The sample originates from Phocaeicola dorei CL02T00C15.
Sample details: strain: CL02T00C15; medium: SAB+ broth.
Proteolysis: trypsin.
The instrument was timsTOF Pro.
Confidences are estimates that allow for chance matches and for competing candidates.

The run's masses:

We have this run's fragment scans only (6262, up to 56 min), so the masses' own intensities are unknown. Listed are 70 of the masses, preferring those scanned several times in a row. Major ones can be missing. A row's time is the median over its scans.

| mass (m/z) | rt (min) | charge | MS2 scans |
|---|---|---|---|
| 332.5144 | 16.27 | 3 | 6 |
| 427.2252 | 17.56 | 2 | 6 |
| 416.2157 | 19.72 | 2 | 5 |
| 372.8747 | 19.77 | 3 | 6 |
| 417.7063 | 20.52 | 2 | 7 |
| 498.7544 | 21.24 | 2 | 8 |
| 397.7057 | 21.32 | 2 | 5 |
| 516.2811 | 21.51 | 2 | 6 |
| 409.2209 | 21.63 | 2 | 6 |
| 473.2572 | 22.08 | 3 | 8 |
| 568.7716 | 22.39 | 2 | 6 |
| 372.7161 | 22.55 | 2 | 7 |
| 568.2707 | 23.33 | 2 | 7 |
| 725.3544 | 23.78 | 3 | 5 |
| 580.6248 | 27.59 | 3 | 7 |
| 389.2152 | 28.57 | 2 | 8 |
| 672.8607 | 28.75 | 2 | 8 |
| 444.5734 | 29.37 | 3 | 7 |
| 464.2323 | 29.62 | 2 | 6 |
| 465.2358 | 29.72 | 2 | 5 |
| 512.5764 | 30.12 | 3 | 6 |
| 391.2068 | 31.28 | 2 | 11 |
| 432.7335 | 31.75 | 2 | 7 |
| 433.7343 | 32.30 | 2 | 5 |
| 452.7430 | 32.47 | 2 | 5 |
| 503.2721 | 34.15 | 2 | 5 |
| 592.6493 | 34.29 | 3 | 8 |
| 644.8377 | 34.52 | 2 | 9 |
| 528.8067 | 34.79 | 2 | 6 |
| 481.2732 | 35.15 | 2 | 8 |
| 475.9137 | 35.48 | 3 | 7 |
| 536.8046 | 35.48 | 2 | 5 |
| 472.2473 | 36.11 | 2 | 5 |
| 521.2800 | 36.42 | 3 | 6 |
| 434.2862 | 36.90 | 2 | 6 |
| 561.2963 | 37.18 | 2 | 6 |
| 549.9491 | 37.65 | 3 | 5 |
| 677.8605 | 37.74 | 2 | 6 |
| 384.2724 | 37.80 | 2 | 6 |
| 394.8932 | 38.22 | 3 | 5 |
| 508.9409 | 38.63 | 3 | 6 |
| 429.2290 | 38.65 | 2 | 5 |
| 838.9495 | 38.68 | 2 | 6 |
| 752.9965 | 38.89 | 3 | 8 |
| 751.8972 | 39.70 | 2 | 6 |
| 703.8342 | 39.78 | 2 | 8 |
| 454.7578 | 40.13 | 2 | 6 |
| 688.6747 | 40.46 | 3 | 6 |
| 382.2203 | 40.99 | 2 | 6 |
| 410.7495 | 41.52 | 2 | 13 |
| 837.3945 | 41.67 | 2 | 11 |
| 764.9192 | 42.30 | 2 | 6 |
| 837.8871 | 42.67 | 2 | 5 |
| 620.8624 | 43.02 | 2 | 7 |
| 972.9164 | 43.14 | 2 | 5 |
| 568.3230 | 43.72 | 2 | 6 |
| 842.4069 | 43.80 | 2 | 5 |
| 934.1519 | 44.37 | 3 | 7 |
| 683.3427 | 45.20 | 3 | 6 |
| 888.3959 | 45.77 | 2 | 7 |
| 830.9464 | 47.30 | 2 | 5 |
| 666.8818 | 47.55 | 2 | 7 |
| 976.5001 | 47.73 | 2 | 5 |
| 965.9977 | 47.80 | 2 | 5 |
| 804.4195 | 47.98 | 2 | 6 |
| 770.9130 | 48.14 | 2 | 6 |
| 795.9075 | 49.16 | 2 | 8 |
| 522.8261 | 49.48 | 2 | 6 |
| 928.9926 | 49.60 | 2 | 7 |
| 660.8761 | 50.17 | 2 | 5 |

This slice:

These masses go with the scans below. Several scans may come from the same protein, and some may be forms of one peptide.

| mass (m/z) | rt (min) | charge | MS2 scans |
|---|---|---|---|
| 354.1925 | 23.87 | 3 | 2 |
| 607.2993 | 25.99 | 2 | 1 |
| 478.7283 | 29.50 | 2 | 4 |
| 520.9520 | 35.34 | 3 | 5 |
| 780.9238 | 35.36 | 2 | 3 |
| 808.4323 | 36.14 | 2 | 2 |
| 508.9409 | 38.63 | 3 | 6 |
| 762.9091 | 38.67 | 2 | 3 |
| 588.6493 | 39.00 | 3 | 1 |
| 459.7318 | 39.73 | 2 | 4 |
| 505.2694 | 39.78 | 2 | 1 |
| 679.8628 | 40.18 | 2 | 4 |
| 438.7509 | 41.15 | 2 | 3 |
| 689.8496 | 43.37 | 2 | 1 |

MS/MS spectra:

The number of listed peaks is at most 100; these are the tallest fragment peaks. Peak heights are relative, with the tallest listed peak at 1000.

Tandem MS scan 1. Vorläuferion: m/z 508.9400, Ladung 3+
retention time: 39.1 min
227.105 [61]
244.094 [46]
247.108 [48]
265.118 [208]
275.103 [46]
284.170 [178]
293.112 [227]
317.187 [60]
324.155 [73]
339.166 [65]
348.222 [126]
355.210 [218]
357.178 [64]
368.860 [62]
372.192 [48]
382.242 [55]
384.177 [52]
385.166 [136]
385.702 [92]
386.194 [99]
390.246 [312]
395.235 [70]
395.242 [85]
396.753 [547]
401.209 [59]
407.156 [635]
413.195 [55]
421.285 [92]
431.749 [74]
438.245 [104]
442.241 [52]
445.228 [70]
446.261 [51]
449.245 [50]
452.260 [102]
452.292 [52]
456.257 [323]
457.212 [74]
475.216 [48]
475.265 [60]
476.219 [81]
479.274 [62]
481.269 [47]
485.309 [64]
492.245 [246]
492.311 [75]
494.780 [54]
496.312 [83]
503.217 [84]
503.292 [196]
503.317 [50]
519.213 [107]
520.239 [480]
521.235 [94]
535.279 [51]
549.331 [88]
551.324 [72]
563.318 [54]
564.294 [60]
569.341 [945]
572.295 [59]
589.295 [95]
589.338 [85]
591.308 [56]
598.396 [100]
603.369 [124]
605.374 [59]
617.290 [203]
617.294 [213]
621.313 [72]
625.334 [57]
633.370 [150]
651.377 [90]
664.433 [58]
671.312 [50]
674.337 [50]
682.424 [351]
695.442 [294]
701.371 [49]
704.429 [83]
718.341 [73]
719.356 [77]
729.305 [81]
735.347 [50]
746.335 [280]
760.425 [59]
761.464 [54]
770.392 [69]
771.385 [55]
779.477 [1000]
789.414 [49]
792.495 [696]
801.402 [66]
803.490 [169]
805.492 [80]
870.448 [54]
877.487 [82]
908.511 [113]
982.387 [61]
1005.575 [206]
Plausible peptides:
1. YENLPEPILTAHK (confidence 0.99)
Protein: Putative beta-lactamase-inhibitor-like PepSY-like domain-containing protein (E1I98_17580, A0A4R4GDZ2)
Peak labels: {"284.170": "y2", "355.210": "y3", "456.257": "y4", "569.341": "y5", "682.424": "y6", "779.477": "y7", "390.246": "y7^2+", "908.511": "y8", "1005.575": "y9", "503.292": "y9^2+", "293.112": "b2", "407.156": "b3", "520.239": "b4", "617.294": "b5", "746.335": "b6", "438.245": "y4-18", "551.324": "y5-18", "761.464": "y7-18", "494.780": "y9-17^2+", "275.103": "b2-18", "503.217": "b4-17", "729.305": "b6-17", "265.118": "a2", "492.245": "a4", "589.295": "a5", "718.341": "a6", "244.094": "int EN", "324.155": "int PEP", "339.166": "int ENL-18", "357.178": "int ENL", "496.312": "int PILTA", "633.370": "int PILTAH"}

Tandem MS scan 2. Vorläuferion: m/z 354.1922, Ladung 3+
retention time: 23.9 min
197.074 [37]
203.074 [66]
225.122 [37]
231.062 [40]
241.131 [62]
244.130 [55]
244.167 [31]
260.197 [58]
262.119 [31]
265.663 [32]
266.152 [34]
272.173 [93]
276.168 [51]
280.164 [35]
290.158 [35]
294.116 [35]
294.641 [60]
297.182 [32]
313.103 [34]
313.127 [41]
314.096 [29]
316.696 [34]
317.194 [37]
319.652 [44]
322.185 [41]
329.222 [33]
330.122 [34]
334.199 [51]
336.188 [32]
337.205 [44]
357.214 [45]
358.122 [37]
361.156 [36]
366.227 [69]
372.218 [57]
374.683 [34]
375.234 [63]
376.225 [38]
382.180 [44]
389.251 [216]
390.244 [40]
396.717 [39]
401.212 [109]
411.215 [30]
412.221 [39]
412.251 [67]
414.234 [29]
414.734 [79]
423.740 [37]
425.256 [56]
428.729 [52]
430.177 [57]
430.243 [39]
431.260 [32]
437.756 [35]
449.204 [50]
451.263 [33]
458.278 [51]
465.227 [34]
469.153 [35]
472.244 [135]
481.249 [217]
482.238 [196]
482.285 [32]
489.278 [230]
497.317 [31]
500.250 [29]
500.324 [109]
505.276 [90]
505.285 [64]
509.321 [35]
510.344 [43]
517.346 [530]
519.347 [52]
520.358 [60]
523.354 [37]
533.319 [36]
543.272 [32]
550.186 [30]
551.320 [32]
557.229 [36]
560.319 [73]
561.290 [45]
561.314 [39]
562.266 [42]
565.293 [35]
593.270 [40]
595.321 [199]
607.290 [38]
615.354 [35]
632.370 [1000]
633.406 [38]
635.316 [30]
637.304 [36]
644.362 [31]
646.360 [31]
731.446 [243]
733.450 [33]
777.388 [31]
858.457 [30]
Plausible peptides:
1. VDDVDKLTR (confidence 0.99)
Protein: Putative beta-lactamase-inhibitor-like PepSY-like domain-containing protein (E1I98_17580, A0A4R4GDZ2)
Peak labels: {"276.168": "y2", "389.251": "y3", "517.346": "y4", "632.370": "y5", "316.696": "y5^2+", "731.446": "y6", "366.227": "y6^2+", "423.740": "y7^2+", "481.249": "y8^2+", "372.218": "y3-17", "500.324": "y4-17", "615.354": "y5-17", "357.214": "y6-18^2+", "414.734": "y7-18^2+", "472.244": "y8-18^2+", "231.062": "int DD", "244.130": "int DK"}

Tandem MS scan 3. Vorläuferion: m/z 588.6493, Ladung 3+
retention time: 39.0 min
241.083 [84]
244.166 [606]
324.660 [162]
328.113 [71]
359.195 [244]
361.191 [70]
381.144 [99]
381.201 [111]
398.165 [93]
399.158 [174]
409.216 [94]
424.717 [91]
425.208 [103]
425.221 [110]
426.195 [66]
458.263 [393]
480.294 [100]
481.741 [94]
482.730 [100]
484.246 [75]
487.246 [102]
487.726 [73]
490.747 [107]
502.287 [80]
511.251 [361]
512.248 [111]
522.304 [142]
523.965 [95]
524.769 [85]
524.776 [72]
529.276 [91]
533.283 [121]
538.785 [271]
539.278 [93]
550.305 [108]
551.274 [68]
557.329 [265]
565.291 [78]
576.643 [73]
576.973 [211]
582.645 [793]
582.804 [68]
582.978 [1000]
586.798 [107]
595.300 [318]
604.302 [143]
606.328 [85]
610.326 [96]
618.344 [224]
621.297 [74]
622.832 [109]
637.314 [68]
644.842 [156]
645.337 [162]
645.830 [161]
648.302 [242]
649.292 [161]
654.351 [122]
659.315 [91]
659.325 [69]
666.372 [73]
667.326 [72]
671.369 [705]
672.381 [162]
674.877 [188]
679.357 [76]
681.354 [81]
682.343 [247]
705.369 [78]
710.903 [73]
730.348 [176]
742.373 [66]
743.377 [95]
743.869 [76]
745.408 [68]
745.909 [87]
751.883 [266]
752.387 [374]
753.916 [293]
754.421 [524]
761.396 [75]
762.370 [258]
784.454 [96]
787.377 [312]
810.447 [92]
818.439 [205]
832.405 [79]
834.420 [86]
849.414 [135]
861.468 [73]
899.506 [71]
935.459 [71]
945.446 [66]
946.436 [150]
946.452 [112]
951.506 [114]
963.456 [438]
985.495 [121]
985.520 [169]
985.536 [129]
Plausible peptides: no peptide assigned

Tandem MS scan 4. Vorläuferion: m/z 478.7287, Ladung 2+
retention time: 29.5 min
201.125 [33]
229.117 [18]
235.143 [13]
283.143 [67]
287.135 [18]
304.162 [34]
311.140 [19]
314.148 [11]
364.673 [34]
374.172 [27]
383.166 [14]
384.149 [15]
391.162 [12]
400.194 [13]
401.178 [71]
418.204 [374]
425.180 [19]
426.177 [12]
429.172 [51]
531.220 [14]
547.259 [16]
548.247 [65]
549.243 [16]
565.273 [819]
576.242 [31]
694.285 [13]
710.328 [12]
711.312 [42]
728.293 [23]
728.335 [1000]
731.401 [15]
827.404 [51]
Plausible peptides:
1. EVYFNER (confidence 0.99)
Protein: Putative beta-lactamase-inhibitor-like PepSY-like domain-containing protein (E1I98_17580, A0A4R4GDZ2)
Peak labels: {"304.162": "y2", "418.204": "y3", "565.273": "y4", "283.143": "y4^2+", "728.335": "y5", "364.673": "y5^2+", "827.404": "y6", "229.117": "b2", "287.135": "y2-17", "400.194": "y3-18", "401.178": "y3-17", "547.259": "y4-18", "548.247": "y4-17", "710.328": "y5-18", "711.312": "y5-17", "374.172": "b3-18", "201.125": "a2", "311.140": "int YF", "391.162": "int FNE", "425.180": "int YFN"}

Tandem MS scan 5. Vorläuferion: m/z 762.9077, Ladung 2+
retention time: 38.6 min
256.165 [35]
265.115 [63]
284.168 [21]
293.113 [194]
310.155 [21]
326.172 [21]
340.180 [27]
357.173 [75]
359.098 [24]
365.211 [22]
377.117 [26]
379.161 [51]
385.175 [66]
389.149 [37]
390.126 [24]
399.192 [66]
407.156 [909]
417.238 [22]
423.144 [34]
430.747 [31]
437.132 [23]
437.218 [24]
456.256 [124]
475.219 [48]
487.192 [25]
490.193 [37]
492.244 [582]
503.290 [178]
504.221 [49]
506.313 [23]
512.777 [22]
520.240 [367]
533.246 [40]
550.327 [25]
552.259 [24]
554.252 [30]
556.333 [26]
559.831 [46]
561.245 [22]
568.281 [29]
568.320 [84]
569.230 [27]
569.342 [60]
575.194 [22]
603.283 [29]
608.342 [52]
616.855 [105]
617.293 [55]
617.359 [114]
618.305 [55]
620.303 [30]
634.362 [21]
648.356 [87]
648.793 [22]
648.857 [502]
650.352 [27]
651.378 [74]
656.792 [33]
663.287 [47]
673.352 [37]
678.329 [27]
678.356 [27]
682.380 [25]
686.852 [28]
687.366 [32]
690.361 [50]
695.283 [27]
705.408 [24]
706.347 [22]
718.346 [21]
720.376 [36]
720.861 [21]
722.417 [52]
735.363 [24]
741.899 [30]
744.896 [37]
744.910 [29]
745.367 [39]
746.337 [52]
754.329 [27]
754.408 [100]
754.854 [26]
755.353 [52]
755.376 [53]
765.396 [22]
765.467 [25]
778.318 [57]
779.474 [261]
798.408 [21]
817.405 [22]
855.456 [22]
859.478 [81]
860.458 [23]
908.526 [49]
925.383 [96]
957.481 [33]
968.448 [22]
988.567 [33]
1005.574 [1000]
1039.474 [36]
Same neutral mass as scan 1, at another charge. Shared peaks include scan 1's b6, y2, y4, y5, y7, y8, y9 and y9^2+.
Plausible peptides:
1. YENLPEPILTAHK (confidence 0.99)
Protein: Putative beta-lactamase-inhibitor-like PepSY-like domain-containing protein (E1I98_17580, A0A4R4GDZ2)
Peak labels: {"284.168": "y2", "456.256": "y4", "569.342": "y5", "779.474": "y7", "908.526": "y8", "1005.574": "y9", "503.290": "y9^2+", "559.831": "y10^2+", "616.855": "y11^2+", "293.113": "b2", "407.156": "b3", "520.240": "b4", "617.293": "b5", "746.337": "b6", "608.342": "y11-17^2+", "389.149": "b3-18", "390.126": "b3-17", "265.115": "a2", "379.161": "a3", "492.244": "a4", "550.327": "int PEPIL", "617.359": "y11^2+ M+1"}

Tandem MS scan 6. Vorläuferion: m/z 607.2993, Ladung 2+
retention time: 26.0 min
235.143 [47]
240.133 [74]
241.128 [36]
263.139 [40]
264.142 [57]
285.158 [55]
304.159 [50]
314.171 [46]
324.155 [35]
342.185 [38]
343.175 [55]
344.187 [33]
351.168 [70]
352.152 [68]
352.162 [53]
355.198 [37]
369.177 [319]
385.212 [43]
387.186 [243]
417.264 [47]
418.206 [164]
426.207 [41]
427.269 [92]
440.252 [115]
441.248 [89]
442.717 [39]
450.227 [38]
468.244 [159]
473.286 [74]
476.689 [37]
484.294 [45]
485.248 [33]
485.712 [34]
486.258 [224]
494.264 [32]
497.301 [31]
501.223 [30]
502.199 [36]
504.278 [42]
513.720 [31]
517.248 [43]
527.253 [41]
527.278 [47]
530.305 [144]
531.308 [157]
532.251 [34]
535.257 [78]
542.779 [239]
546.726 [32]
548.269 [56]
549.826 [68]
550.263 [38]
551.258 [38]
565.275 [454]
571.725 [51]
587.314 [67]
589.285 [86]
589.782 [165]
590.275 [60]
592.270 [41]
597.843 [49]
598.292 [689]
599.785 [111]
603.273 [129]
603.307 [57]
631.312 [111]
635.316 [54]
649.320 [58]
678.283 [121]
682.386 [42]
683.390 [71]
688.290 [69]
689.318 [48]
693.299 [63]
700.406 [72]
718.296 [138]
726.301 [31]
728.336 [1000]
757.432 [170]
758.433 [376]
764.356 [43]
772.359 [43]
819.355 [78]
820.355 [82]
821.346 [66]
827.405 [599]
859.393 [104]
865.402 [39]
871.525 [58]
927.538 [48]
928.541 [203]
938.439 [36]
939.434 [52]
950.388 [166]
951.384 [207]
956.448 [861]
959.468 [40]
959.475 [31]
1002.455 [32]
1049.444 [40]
Relative to scan 4, this peptide measures about 257.14 Da heavier. Recurring here: that scan's y2, y3, y4, y5 and y6. Shifted by that mass: scan 4's b2 to 486.258 (b4 here).
Plausible peptides:
1. EKEVYFNER (confidence 0.99)
Protein: Putative beta-lactamase-inhibitor-like PepSY-like domain-containing protein (E1I98_17580, A0A4R4GDZ2)
Peak labels: {"304.159": "y2", "418.206": "y3", "565.275": "y4", "728.336": "y5", "827.405": "y6", "956.448": "y7", "542.779": "y8^2+", "387.186": "b3", "486.258": "b4", "649.320": "b5", "938.439": "y7-18", "939.434": "y7-17", "240.133": "b2-18", "369.177": "b3-18", "468.244": "b4-18", "631.312": "b5-18", "598.292": "prec-18^2+", "235.143": "int VY-28", "263.139": "int VY"}

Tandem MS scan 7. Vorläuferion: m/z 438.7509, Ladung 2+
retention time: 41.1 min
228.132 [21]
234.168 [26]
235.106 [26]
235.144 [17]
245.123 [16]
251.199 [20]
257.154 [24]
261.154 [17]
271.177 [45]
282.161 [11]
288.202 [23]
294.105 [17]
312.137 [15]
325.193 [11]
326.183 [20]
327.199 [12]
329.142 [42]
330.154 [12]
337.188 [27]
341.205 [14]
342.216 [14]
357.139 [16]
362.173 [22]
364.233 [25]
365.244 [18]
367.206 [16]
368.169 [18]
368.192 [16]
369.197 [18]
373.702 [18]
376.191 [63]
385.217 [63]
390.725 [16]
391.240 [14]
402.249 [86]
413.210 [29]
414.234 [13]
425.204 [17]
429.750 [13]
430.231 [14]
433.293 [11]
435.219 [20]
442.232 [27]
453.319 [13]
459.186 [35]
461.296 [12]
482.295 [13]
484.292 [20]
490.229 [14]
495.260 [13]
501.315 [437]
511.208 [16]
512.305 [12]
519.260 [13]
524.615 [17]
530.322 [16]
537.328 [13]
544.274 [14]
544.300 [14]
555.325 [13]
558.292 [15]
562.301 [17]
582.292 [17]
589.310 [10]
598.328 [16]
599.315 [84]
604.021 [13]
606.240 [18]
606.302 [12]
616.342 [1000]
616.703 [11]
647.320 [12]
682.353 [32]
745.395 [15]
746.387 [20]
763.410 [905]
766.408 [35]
Plausible peptides:
1. IFDVNLR (confidence 0.99)
Protein: Fructokinase (CE91St7_19370, A0AA37KF13)
Peak labels: {"288.202": "y2", "402.249": "y3", "501.315": "y4", "616.342": "y5", "763.410": "y6", "376.191": "b3", "271.177": "y2-17", "385.217": "y3-17", "484.292": "y4-17", "598.328": "y5-18", "599.315": "y5-17", "745.395": "y6-18", "746.387": "y6-17", "429.750": "prec-18^2+", "430.231": "prec-17^2+", "228.132": "int NL", "362.173": "int FDV", "442.232": "int DVNL"}

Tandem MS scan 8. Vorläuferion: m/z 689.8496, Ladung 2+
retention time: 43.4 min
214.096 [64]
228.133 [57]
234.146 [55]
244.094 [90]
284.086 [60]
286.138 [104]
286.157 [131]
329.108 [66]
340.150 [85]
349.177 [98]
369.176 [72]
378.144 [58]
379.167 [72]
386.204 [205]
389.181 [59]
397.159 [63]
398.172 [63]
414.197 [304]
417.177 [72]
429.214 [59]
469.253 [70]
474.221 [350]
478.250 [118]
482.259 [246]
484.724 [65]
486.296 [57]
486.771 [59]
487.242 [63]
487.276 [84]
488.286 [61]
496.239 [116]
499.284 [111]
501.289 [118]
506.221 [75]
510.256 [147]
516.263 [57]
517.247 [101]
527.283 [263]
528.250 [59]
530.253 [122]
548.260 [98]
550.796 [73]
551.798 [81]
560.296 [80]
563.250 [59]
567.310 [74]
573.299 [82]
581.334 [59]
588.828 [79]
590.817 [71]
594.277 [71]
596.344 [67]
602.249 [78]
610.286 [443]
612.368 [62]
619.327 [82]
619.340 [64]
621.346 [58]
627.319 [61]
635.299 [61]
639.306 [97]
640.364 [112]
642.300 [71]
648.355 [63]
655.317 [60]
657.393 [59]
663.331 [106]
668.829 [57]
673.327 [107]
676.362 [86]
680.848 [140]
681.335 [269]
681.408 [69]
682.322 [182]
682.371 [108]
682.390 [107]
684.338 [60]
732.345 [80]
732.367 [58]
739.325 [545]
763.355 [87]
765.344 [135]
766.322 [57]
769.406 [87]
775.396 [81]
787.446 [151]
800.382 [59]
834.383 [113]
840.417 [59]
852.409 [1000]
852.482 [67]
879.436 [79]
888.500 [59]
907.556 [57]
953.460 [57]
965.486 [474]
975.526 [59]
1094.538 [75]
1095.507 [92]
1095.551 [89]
Plausible peptides:
1. LGNEILENFDSK (confidence 0.99)
Protein: Fructokinase (CE91St7_19370, A0AA37KF13)
Peak labels: {"234.146": "y2", "349.177": "y3", "496.239": "y4", "610.286": "y5", "739.325": "y6", "852.409": "y7", "965.486": "y8", "1094.538": "y9", "414.197": "b4", "527.283": "b5", "640.364": "b6", "769.406": "b7", "510.256": "b5-17", "386.204": "a4", "499.284": "a5", "612.368": "a6", "680.848": "prec-18^2+", "681.335": "prec-17^2+"}

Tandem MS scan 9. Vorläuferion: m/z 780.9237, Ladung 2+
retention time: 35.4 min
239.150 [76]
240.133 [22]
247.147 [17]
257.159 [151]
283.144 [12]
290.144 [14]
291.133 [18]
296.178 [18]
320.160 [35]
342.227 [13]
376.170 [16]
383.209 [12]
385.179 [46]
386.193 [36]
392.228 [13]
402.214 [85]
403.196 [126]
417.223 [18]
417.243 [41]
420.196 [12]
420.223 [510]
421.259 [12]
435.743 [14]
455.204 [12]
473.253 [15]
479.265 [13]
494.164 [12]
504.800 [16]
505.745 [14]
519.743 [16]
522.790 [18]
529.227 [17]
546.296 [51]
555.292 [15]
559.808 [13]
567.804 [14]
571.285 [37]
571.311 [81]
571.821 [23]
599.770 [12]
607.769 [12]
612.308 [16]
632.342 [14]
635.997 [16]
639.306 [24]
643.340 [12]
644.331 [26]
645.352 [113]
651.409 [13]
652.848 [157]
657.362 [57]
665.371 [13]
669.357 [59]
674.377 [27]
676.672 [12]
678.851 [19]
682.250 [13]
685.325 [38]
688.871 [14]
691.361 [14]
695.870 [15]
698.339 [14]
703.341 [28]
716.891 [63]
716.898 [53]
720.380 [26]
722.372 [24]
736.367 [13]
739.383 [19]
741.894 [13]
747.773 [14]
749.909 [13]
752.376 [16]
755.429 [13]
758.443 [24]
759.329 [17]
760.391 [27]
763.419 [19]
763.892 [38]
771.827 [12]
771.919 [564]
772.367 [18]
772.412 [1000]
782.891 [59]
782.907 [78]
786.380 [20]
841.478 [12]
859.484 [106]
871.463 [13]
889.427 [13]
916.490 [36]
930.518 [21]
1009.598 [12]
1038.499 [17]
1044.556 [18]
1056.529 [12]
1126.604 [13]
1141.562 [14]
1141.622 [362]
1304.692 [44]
Plausible peptides:
1. QKYPNATIVEIER (confidence 0.99)
Protein: Putative beta-lactamase-inhibitor-like PepSY-like domain-containing protein (E1I98_17580, A0A4R4GDZ2)
Peak labels: {"417.243": "y3", "546.296": "y4", "645.352": "y5", "758.443": "y6", "859.484": "y7", "930.518": "y8", "1044.556": "y9", "522.790": "y9^2+", "1141.622": "y10", "571.311": "y10^2+", "1304.692": "y11", "652.848": "y11^2+", "716.891": "y12^2+", "257.159": "b2", "420.223": "b3", "402.214": "b7^2+", "916.490": "b8", "841.478": "y7-18", "644.331": "y11-17^2+", "239.150": "b2-18", "240.133": "b2-17", "403.196": "b3-17", "685.325": "b6-17", "786.380": "b7-17", "1126.604": "b10-18", "392.228": "a3", "771.919": "prec-18^2+", "772.412": "prec-17^2+"}

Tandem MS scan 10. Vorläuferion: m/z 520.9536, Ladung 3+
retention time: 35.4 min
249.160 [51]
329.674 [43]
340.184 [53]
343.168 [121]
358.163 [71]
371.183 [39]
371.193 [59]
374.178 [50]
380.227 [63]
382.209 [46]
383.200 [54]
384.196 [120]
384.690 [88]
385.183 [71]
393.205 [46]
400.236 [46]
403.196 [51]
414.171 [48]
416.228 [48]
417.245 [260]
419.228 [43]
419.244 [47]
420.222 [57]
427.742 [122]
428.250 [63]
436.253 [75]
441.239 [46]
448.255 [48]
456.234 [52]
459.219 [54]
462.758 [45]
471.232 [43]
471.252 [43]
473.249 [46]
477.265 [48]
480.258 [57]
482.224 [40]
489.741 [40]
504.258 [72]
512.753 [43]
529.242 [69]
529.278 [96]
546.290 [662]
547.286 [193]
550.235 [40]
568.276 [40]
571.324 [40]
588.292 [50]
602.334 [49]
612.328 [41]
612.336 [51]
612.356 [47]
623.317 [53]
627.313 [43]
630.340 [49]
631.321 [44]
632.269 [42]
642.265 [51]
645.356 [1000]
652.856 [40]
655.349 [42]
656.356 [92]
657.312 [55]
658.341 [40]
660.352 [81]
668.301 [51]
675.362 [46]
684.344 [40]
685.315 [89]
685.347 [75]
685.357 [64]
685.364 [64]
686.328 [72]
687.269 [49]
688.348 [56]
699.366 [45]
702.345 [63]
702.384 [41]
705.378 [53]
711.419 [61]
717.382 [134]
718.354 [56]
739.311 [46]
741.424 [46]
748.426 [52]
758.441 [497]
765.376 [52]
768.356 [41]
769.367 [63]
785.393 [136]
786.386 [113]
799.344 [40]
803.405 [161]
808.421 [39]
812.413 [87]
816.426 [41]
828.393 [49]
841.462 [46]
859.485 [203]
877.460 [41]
The same neutral mass as scan 9, at another charge and at about the same time. Shared peaks include that scan's b3, y3, y4, y5, y6, y7, y10^2+ and y11^2+.
Plausible peptides:
1. QKYPNATIVEIER (confidence 0.99)
Protein: Putative beta-lactamase-inhibitor-like PepSY-like domain-containing protein (E1I98_17580, A0A4R4GDZ2)
Peak labels: {"417.245": "y3", "546.290": "y4", "645.356": "y5", "758.441": "y6", "859.485": "y7", "571.324": "y10^2+", "652.856": "y11^2+", "420.222": "b3", "631.321": "b5", "702.345": "b6", "803.405": "b7", "741.424": "y6-17", "841.462": "y7-18", "403.196": "b3-17", "684.344": "b6-18", "343.168": "b6-17^2+", "785.393": "b7-18", "786.386": "b7-17", "393.205": "b7-18^2+", "685.357": "b12-17^2+"}

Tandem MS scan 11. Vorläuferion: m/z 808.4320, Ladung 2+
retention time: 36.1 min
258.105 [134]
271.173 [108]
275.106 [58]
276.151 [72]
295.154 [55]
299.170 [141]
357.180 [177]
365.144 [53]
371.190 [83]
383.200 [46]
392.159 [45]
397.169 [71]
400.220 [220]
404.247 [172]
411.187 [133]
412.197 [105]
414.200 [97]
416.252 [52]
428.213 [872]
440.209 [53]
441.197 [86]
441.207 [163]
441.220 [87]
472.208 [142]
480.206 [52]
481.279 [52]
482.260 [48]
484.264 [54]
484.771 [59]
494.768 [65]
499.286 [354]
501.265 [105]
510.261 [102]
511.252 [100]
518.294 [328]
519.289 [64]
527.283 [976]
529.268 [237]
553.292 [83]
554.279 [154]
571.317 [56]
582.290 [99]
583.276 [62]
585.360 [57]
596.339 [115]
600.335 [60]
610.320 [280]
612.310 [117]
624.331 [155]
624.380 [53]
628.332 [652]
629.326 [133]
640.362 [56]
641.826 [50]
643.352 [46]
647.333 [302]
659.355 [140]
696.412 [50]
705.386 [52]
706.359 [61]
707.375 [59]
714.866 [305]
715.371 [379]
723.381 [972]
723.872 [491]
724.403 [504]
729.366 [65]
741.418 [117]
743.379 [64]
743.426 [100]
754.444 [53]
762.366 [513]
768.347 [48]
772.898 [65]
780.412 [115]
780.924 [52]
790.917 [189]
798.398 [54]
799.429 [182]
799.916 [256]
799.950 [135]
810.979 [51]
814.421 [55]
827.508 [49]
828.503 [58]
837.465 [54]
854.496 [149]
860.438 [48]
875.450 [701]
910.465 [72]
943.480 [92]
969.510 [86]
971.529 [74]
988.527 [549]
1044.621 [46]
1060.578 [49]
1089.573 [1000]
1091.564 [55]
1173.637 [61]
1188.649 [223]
Plausible peptides:
1. GLQEVTILDENKEK (confidence 0.99)
Protein: Putative beta-lactamase-inhibitor-like PepSY-like domain-containing protein (E1I98_17580, A0A4R4GDZ2)
Peak labels: {"276.151": "y2", "404.247": "y3", "518.294": "y4", "647.333": "y5", "762.366": "y6", "875.450": "y7", "988.527": "y8", "494.768": "y8^2+", "1089.573": "y9", "1188.649": "y10", "659.355": "y11^2+", "723.381": "y12^2+", "299.170": "b3", "428.213": "b4", "527.283": "b5", "628.332": "b6", "741.418": "b7", "854.496": "b8", "969.510": "b9", "501.265": "y4-17", "629.326": "y5-18", "714.866": "y12-17^2+", "411.187": "b4-17", "510.261": "b5-17", "610.320": "b6-18", "837.465": "b8-17", "271.173": "a3", "400.220": "a4", "499.286": "a5", "600.335": "a6", "799.429": "prec-18^2+", "799.916": "prec-17^2+", "371.190": "int LQE", "715.371": "y12-17^2+ M+1"}

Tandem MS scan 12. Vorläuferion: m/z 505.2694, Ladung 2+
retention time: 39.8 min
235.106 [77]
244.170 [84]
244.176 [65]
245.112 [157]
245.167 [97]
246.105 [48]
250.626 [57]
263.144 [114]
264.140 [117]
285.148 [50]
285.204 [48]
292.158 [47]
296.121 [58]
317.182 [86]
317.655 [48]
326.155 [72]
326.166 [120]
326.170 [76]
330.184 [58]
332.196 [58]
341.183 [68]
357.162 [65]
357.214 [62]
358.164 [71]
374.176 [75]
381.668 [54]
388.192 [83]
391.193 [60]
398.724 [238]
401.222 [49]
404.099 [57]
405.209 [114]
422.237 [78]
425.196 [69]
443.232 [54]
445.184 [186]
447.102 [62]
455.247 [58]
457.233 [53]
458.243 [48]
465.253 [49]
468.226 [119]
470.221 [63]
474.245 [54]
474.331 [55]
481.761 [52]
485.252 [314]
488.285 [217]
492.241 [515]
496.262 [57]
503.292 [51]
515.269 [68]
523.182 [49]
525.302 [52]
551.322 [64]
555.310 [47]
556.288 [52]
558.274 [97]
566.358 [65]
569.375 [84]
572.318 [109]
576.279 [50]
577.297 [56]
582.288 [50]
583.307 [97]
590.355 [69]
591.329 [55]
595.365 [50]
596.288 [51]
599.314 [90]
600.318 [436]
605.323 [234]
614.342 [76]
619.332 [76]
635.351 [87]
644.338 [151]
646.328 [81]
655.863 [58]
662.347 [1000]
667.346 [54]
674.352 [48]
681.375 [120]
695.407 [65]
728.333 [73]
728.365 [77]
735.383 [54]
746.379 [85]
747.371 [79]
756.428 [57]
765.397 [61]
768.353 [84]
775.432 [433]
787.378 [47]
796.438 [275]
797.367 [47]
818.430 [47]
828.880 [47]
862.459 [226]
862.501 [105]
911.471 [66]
Plausible peptides:
1. FSLGLSTER (confidence 0.99)
Protein: 4-diphosphocytidyl-2-C-methyl-D-erythritol kinase (ispE, A0AAE4LQ48)
Peak labels: {"492.241": "y4", "662.347": "y6", "775.432": "y7", "862.459": "y8", "235.106": "b2", "405.209": "b4", "605.323": "b6", "644.338": "y6-18", "330.184": "b3-18", "496.262": "prec-18^2+"}

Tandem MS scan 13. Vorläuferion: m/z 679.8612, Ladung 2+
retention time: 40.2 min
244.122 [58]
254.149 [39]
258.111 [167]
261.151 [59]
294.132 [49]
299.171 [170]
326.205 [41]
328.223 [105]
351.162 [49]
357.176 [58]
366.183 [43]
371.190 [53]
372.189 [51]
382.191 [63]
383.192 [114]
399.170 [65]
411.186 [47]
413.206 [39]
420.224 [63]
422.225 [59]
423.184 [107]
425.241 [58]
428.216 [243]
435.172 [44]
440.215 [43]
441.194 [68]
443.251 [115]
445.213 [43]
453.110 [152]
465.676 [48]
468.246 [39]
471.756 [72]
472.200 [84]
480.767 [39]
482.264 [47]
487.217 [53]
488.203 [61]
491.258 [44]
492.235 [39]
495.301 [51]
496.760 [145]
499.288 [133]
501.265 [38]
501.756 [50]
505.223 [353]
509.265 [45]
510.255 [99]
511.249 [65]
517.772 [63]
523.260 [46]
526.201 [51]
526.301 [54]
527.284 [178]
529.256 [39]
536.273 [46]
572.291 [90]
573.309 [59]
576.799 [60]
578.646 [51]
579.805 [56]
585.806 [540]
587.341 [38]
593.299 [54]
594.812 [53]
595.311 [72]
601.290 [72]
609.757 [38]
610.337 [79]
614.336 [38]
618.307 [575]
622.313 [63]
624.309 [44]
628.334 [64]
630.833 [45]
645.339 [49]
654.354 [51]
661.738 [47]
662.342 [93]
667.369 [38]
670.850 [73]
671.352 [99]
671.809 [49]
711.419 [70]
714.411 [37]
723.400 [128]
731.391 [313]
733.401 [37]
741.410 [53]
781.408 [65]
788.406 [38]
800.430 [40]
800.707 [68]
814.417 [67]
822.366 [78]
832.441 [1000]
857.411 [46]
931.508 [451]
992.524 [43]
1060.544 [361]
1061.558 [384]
Against scan 11, this peptide measures about 257.14 Da lighter. The peaks in common include that scan's b3, b4, b5, b6 and b7. Shifted by that mass: that scan's y4 to 261.151 (y2 here), y6 to 505.223 (y4 here), y7 to 618.307 (y5 here), y8 to 731.391 (y6 here), y9 to 832.441 (y7 here).
Plausible peptides:
1. GLQEVTILDENK (confidence 0.99)
Protein: Putative beta-lactamase-inhibitor-like PepSY-like domain-containing protein (E1I98_17580, A0A4R4GDZ2)
Peak labels: {"261.151": "y2", "505.223": "y4", "618.307": "y5", "731.391": "y6", "832.441": "y7", "931.508": "y8", "1060.544": "y9", "594.812": "y10^2+", "299.171": "b3", "428.216": "b4", "527.284": "b5", "628.334": "b6", "741.410": "b7", "372.189": "y3-18", "487.217": "y4-18", "488.203": "y4-17", "601.290": "y5-17", "814.417": "y7-18", "585.806": "y10-18^2+", "411.186": "b4-17", "509.265": "b5-18", "510.255": "b5-17", "723.400": "b7-18", "499.288": "a5", "670.850": "prec-18^2+", "671.352": "prec-17^2+", "328.223": "int TIL", "357.176": "int QEV", "371.190": "int LQE", "443.251": "int EVTI", "472.200": "int LDEN", "595.311": "y10^2+ M+1"}

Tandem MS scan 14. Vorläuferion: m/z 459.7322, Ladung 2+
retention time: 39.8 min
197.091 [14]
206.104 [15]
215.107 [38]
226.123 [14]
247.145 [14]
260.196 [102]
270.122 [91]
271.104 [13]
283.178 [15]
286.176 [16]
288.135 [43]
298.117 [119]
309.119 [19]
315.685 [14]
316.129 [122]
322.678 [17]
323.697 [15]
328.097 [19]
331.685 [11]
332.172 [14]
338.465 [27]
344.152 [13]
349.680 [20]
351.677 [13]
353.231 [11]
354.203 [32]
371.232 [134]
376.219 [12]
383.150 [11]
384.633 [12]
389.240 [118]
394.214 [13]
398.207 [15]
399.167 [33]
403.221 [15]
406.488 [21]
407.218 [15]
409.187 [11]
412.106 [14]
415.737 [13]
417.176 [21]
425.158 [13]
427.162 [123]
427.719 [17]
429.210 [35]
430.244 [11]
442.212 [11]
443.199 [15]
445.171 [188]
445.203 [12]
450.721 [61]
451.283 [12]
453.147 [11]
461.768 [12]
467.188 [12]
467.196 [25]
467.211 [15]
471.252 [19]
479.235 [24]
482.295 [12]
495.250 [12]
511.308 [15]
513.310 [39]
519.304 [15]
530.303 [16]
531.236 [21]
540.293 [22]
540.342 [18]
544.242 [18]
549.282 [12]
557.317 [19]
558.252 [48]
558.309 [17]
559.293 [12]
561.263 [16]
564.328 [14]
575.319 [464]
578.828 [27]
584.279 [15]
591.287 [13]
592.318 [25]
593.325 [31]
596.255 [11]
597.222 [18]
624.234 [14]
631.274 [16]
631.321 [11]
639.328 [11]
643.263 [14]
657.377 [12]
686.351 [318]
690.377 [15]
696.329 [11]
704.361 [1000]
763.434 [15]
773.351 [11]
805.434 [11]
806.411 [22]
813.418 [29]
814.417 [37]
Plausible peptides:
1. DVEWELK (confidence 0.98)
Protein: Putative beta-lactamase-inhibitor-like PepSY-like domain-containing protein (E1I98_17580, A0A4R4GDZ2)
Peak labels: {"260.196": "y2", "389.240": "y3", "575.319": "y4", "704.361": "y5", "371.232": "y3-18", "686.351": "y5-18", "197.091": "b2-18", "288.135": "int EW-28", "298.117": "int EW-18", "316.129": "int EW", "427.162": "int EWE-18", "445.171": "int EWE", "544.242": "int VEWE", "558.252": "int EWEL"}

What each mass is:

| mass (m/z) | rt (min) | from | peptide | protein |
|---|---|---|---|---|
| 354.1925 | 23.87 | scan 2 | VDDVDKLTR | Putative beta-lactamase-inhibitor-like PepSY-like domain-containing protein (A0A4R4GDZ2) |
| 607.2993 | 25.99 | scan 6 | EKEVYFNER | Putative beta-lactamase-inhibitor-like PepSY-like domain-containing protein (A0A4R4GDZ2) |
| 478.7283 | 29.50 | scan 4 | EVYFNER | Putative beta-lactamase-inhibitor-like PepSY-like domain-containing protein (A0A4R4GDZ2) |
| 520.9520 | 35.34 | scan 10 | QKYPNATIVEIER | Putative beta-lactamase-inhibitor-like PepSY-like domain-containing protein (A0A4R4GDZ2) |
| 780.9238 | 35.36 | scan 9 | QKYPNATIVEIER | Putative beta-lactamase-inhibitor-like PepSY-like domain-containing protein (A0A4R4GDZ2) |
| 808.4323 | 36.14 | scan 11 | GLQEVTILDENKEK | Putative beta-lactamase-inhibitor-like PepSY-like domain-containing protein (A0A4R4GDZ2) |
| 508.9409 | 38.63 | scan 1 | YENLPEPILTAHK | Putative beta-lactamase-inhibitor-like PepSY-like domain-containing protein (A0A4R4GDZ2) |
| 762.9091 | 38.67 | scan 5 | YENLPEPILTAHK | Putative beta-lactamase-inhibitor-like PepSY-like domain-containing protein (A0A4R4GDZ2) |
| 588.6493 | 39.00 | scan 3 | no label | - |
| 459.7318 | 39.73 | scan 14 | DVEWELK | Putative beta-lactamase-inhibitor-like PepSY-like domain-containing protein (A0A4R4GDZ2) |
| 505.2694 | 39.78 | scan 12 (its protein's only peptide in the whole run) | FSLGLSTER | ispE (rests on one peptide) |
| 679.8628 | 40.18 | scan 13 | GLQEVTILDENK | Putative beta-lactamase-inhibitor-like PepSY-like domain-containing protein (A0A4R4GDZ2) |
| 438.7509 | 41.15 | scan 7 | IFDVNLR | Fructokinase (A0AA37KF13) |
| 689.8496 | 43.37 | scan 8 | LGNEILENFDSK | Fructokinase (A0AA37KF13) |

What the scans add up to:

- Scans 1, 2, 4, 5, 6, 9, 10, 11, 13 and 14: 8 peptides of Putative beta-lactamase-inhibitor-like PepSY-like domain-containing protein (E1I98_17580, A0A4R4GDZ2). These scans cover residues 54-60, 95-107, 116-124, 183-195 and 198-218 of its 288 residues.
- Scans 7 and 8: 2 peptides of Fructokinase (CE91St7_19370, A0AA37KF13). These scans cover residues 53-64 and 151-157 of its 300 residues.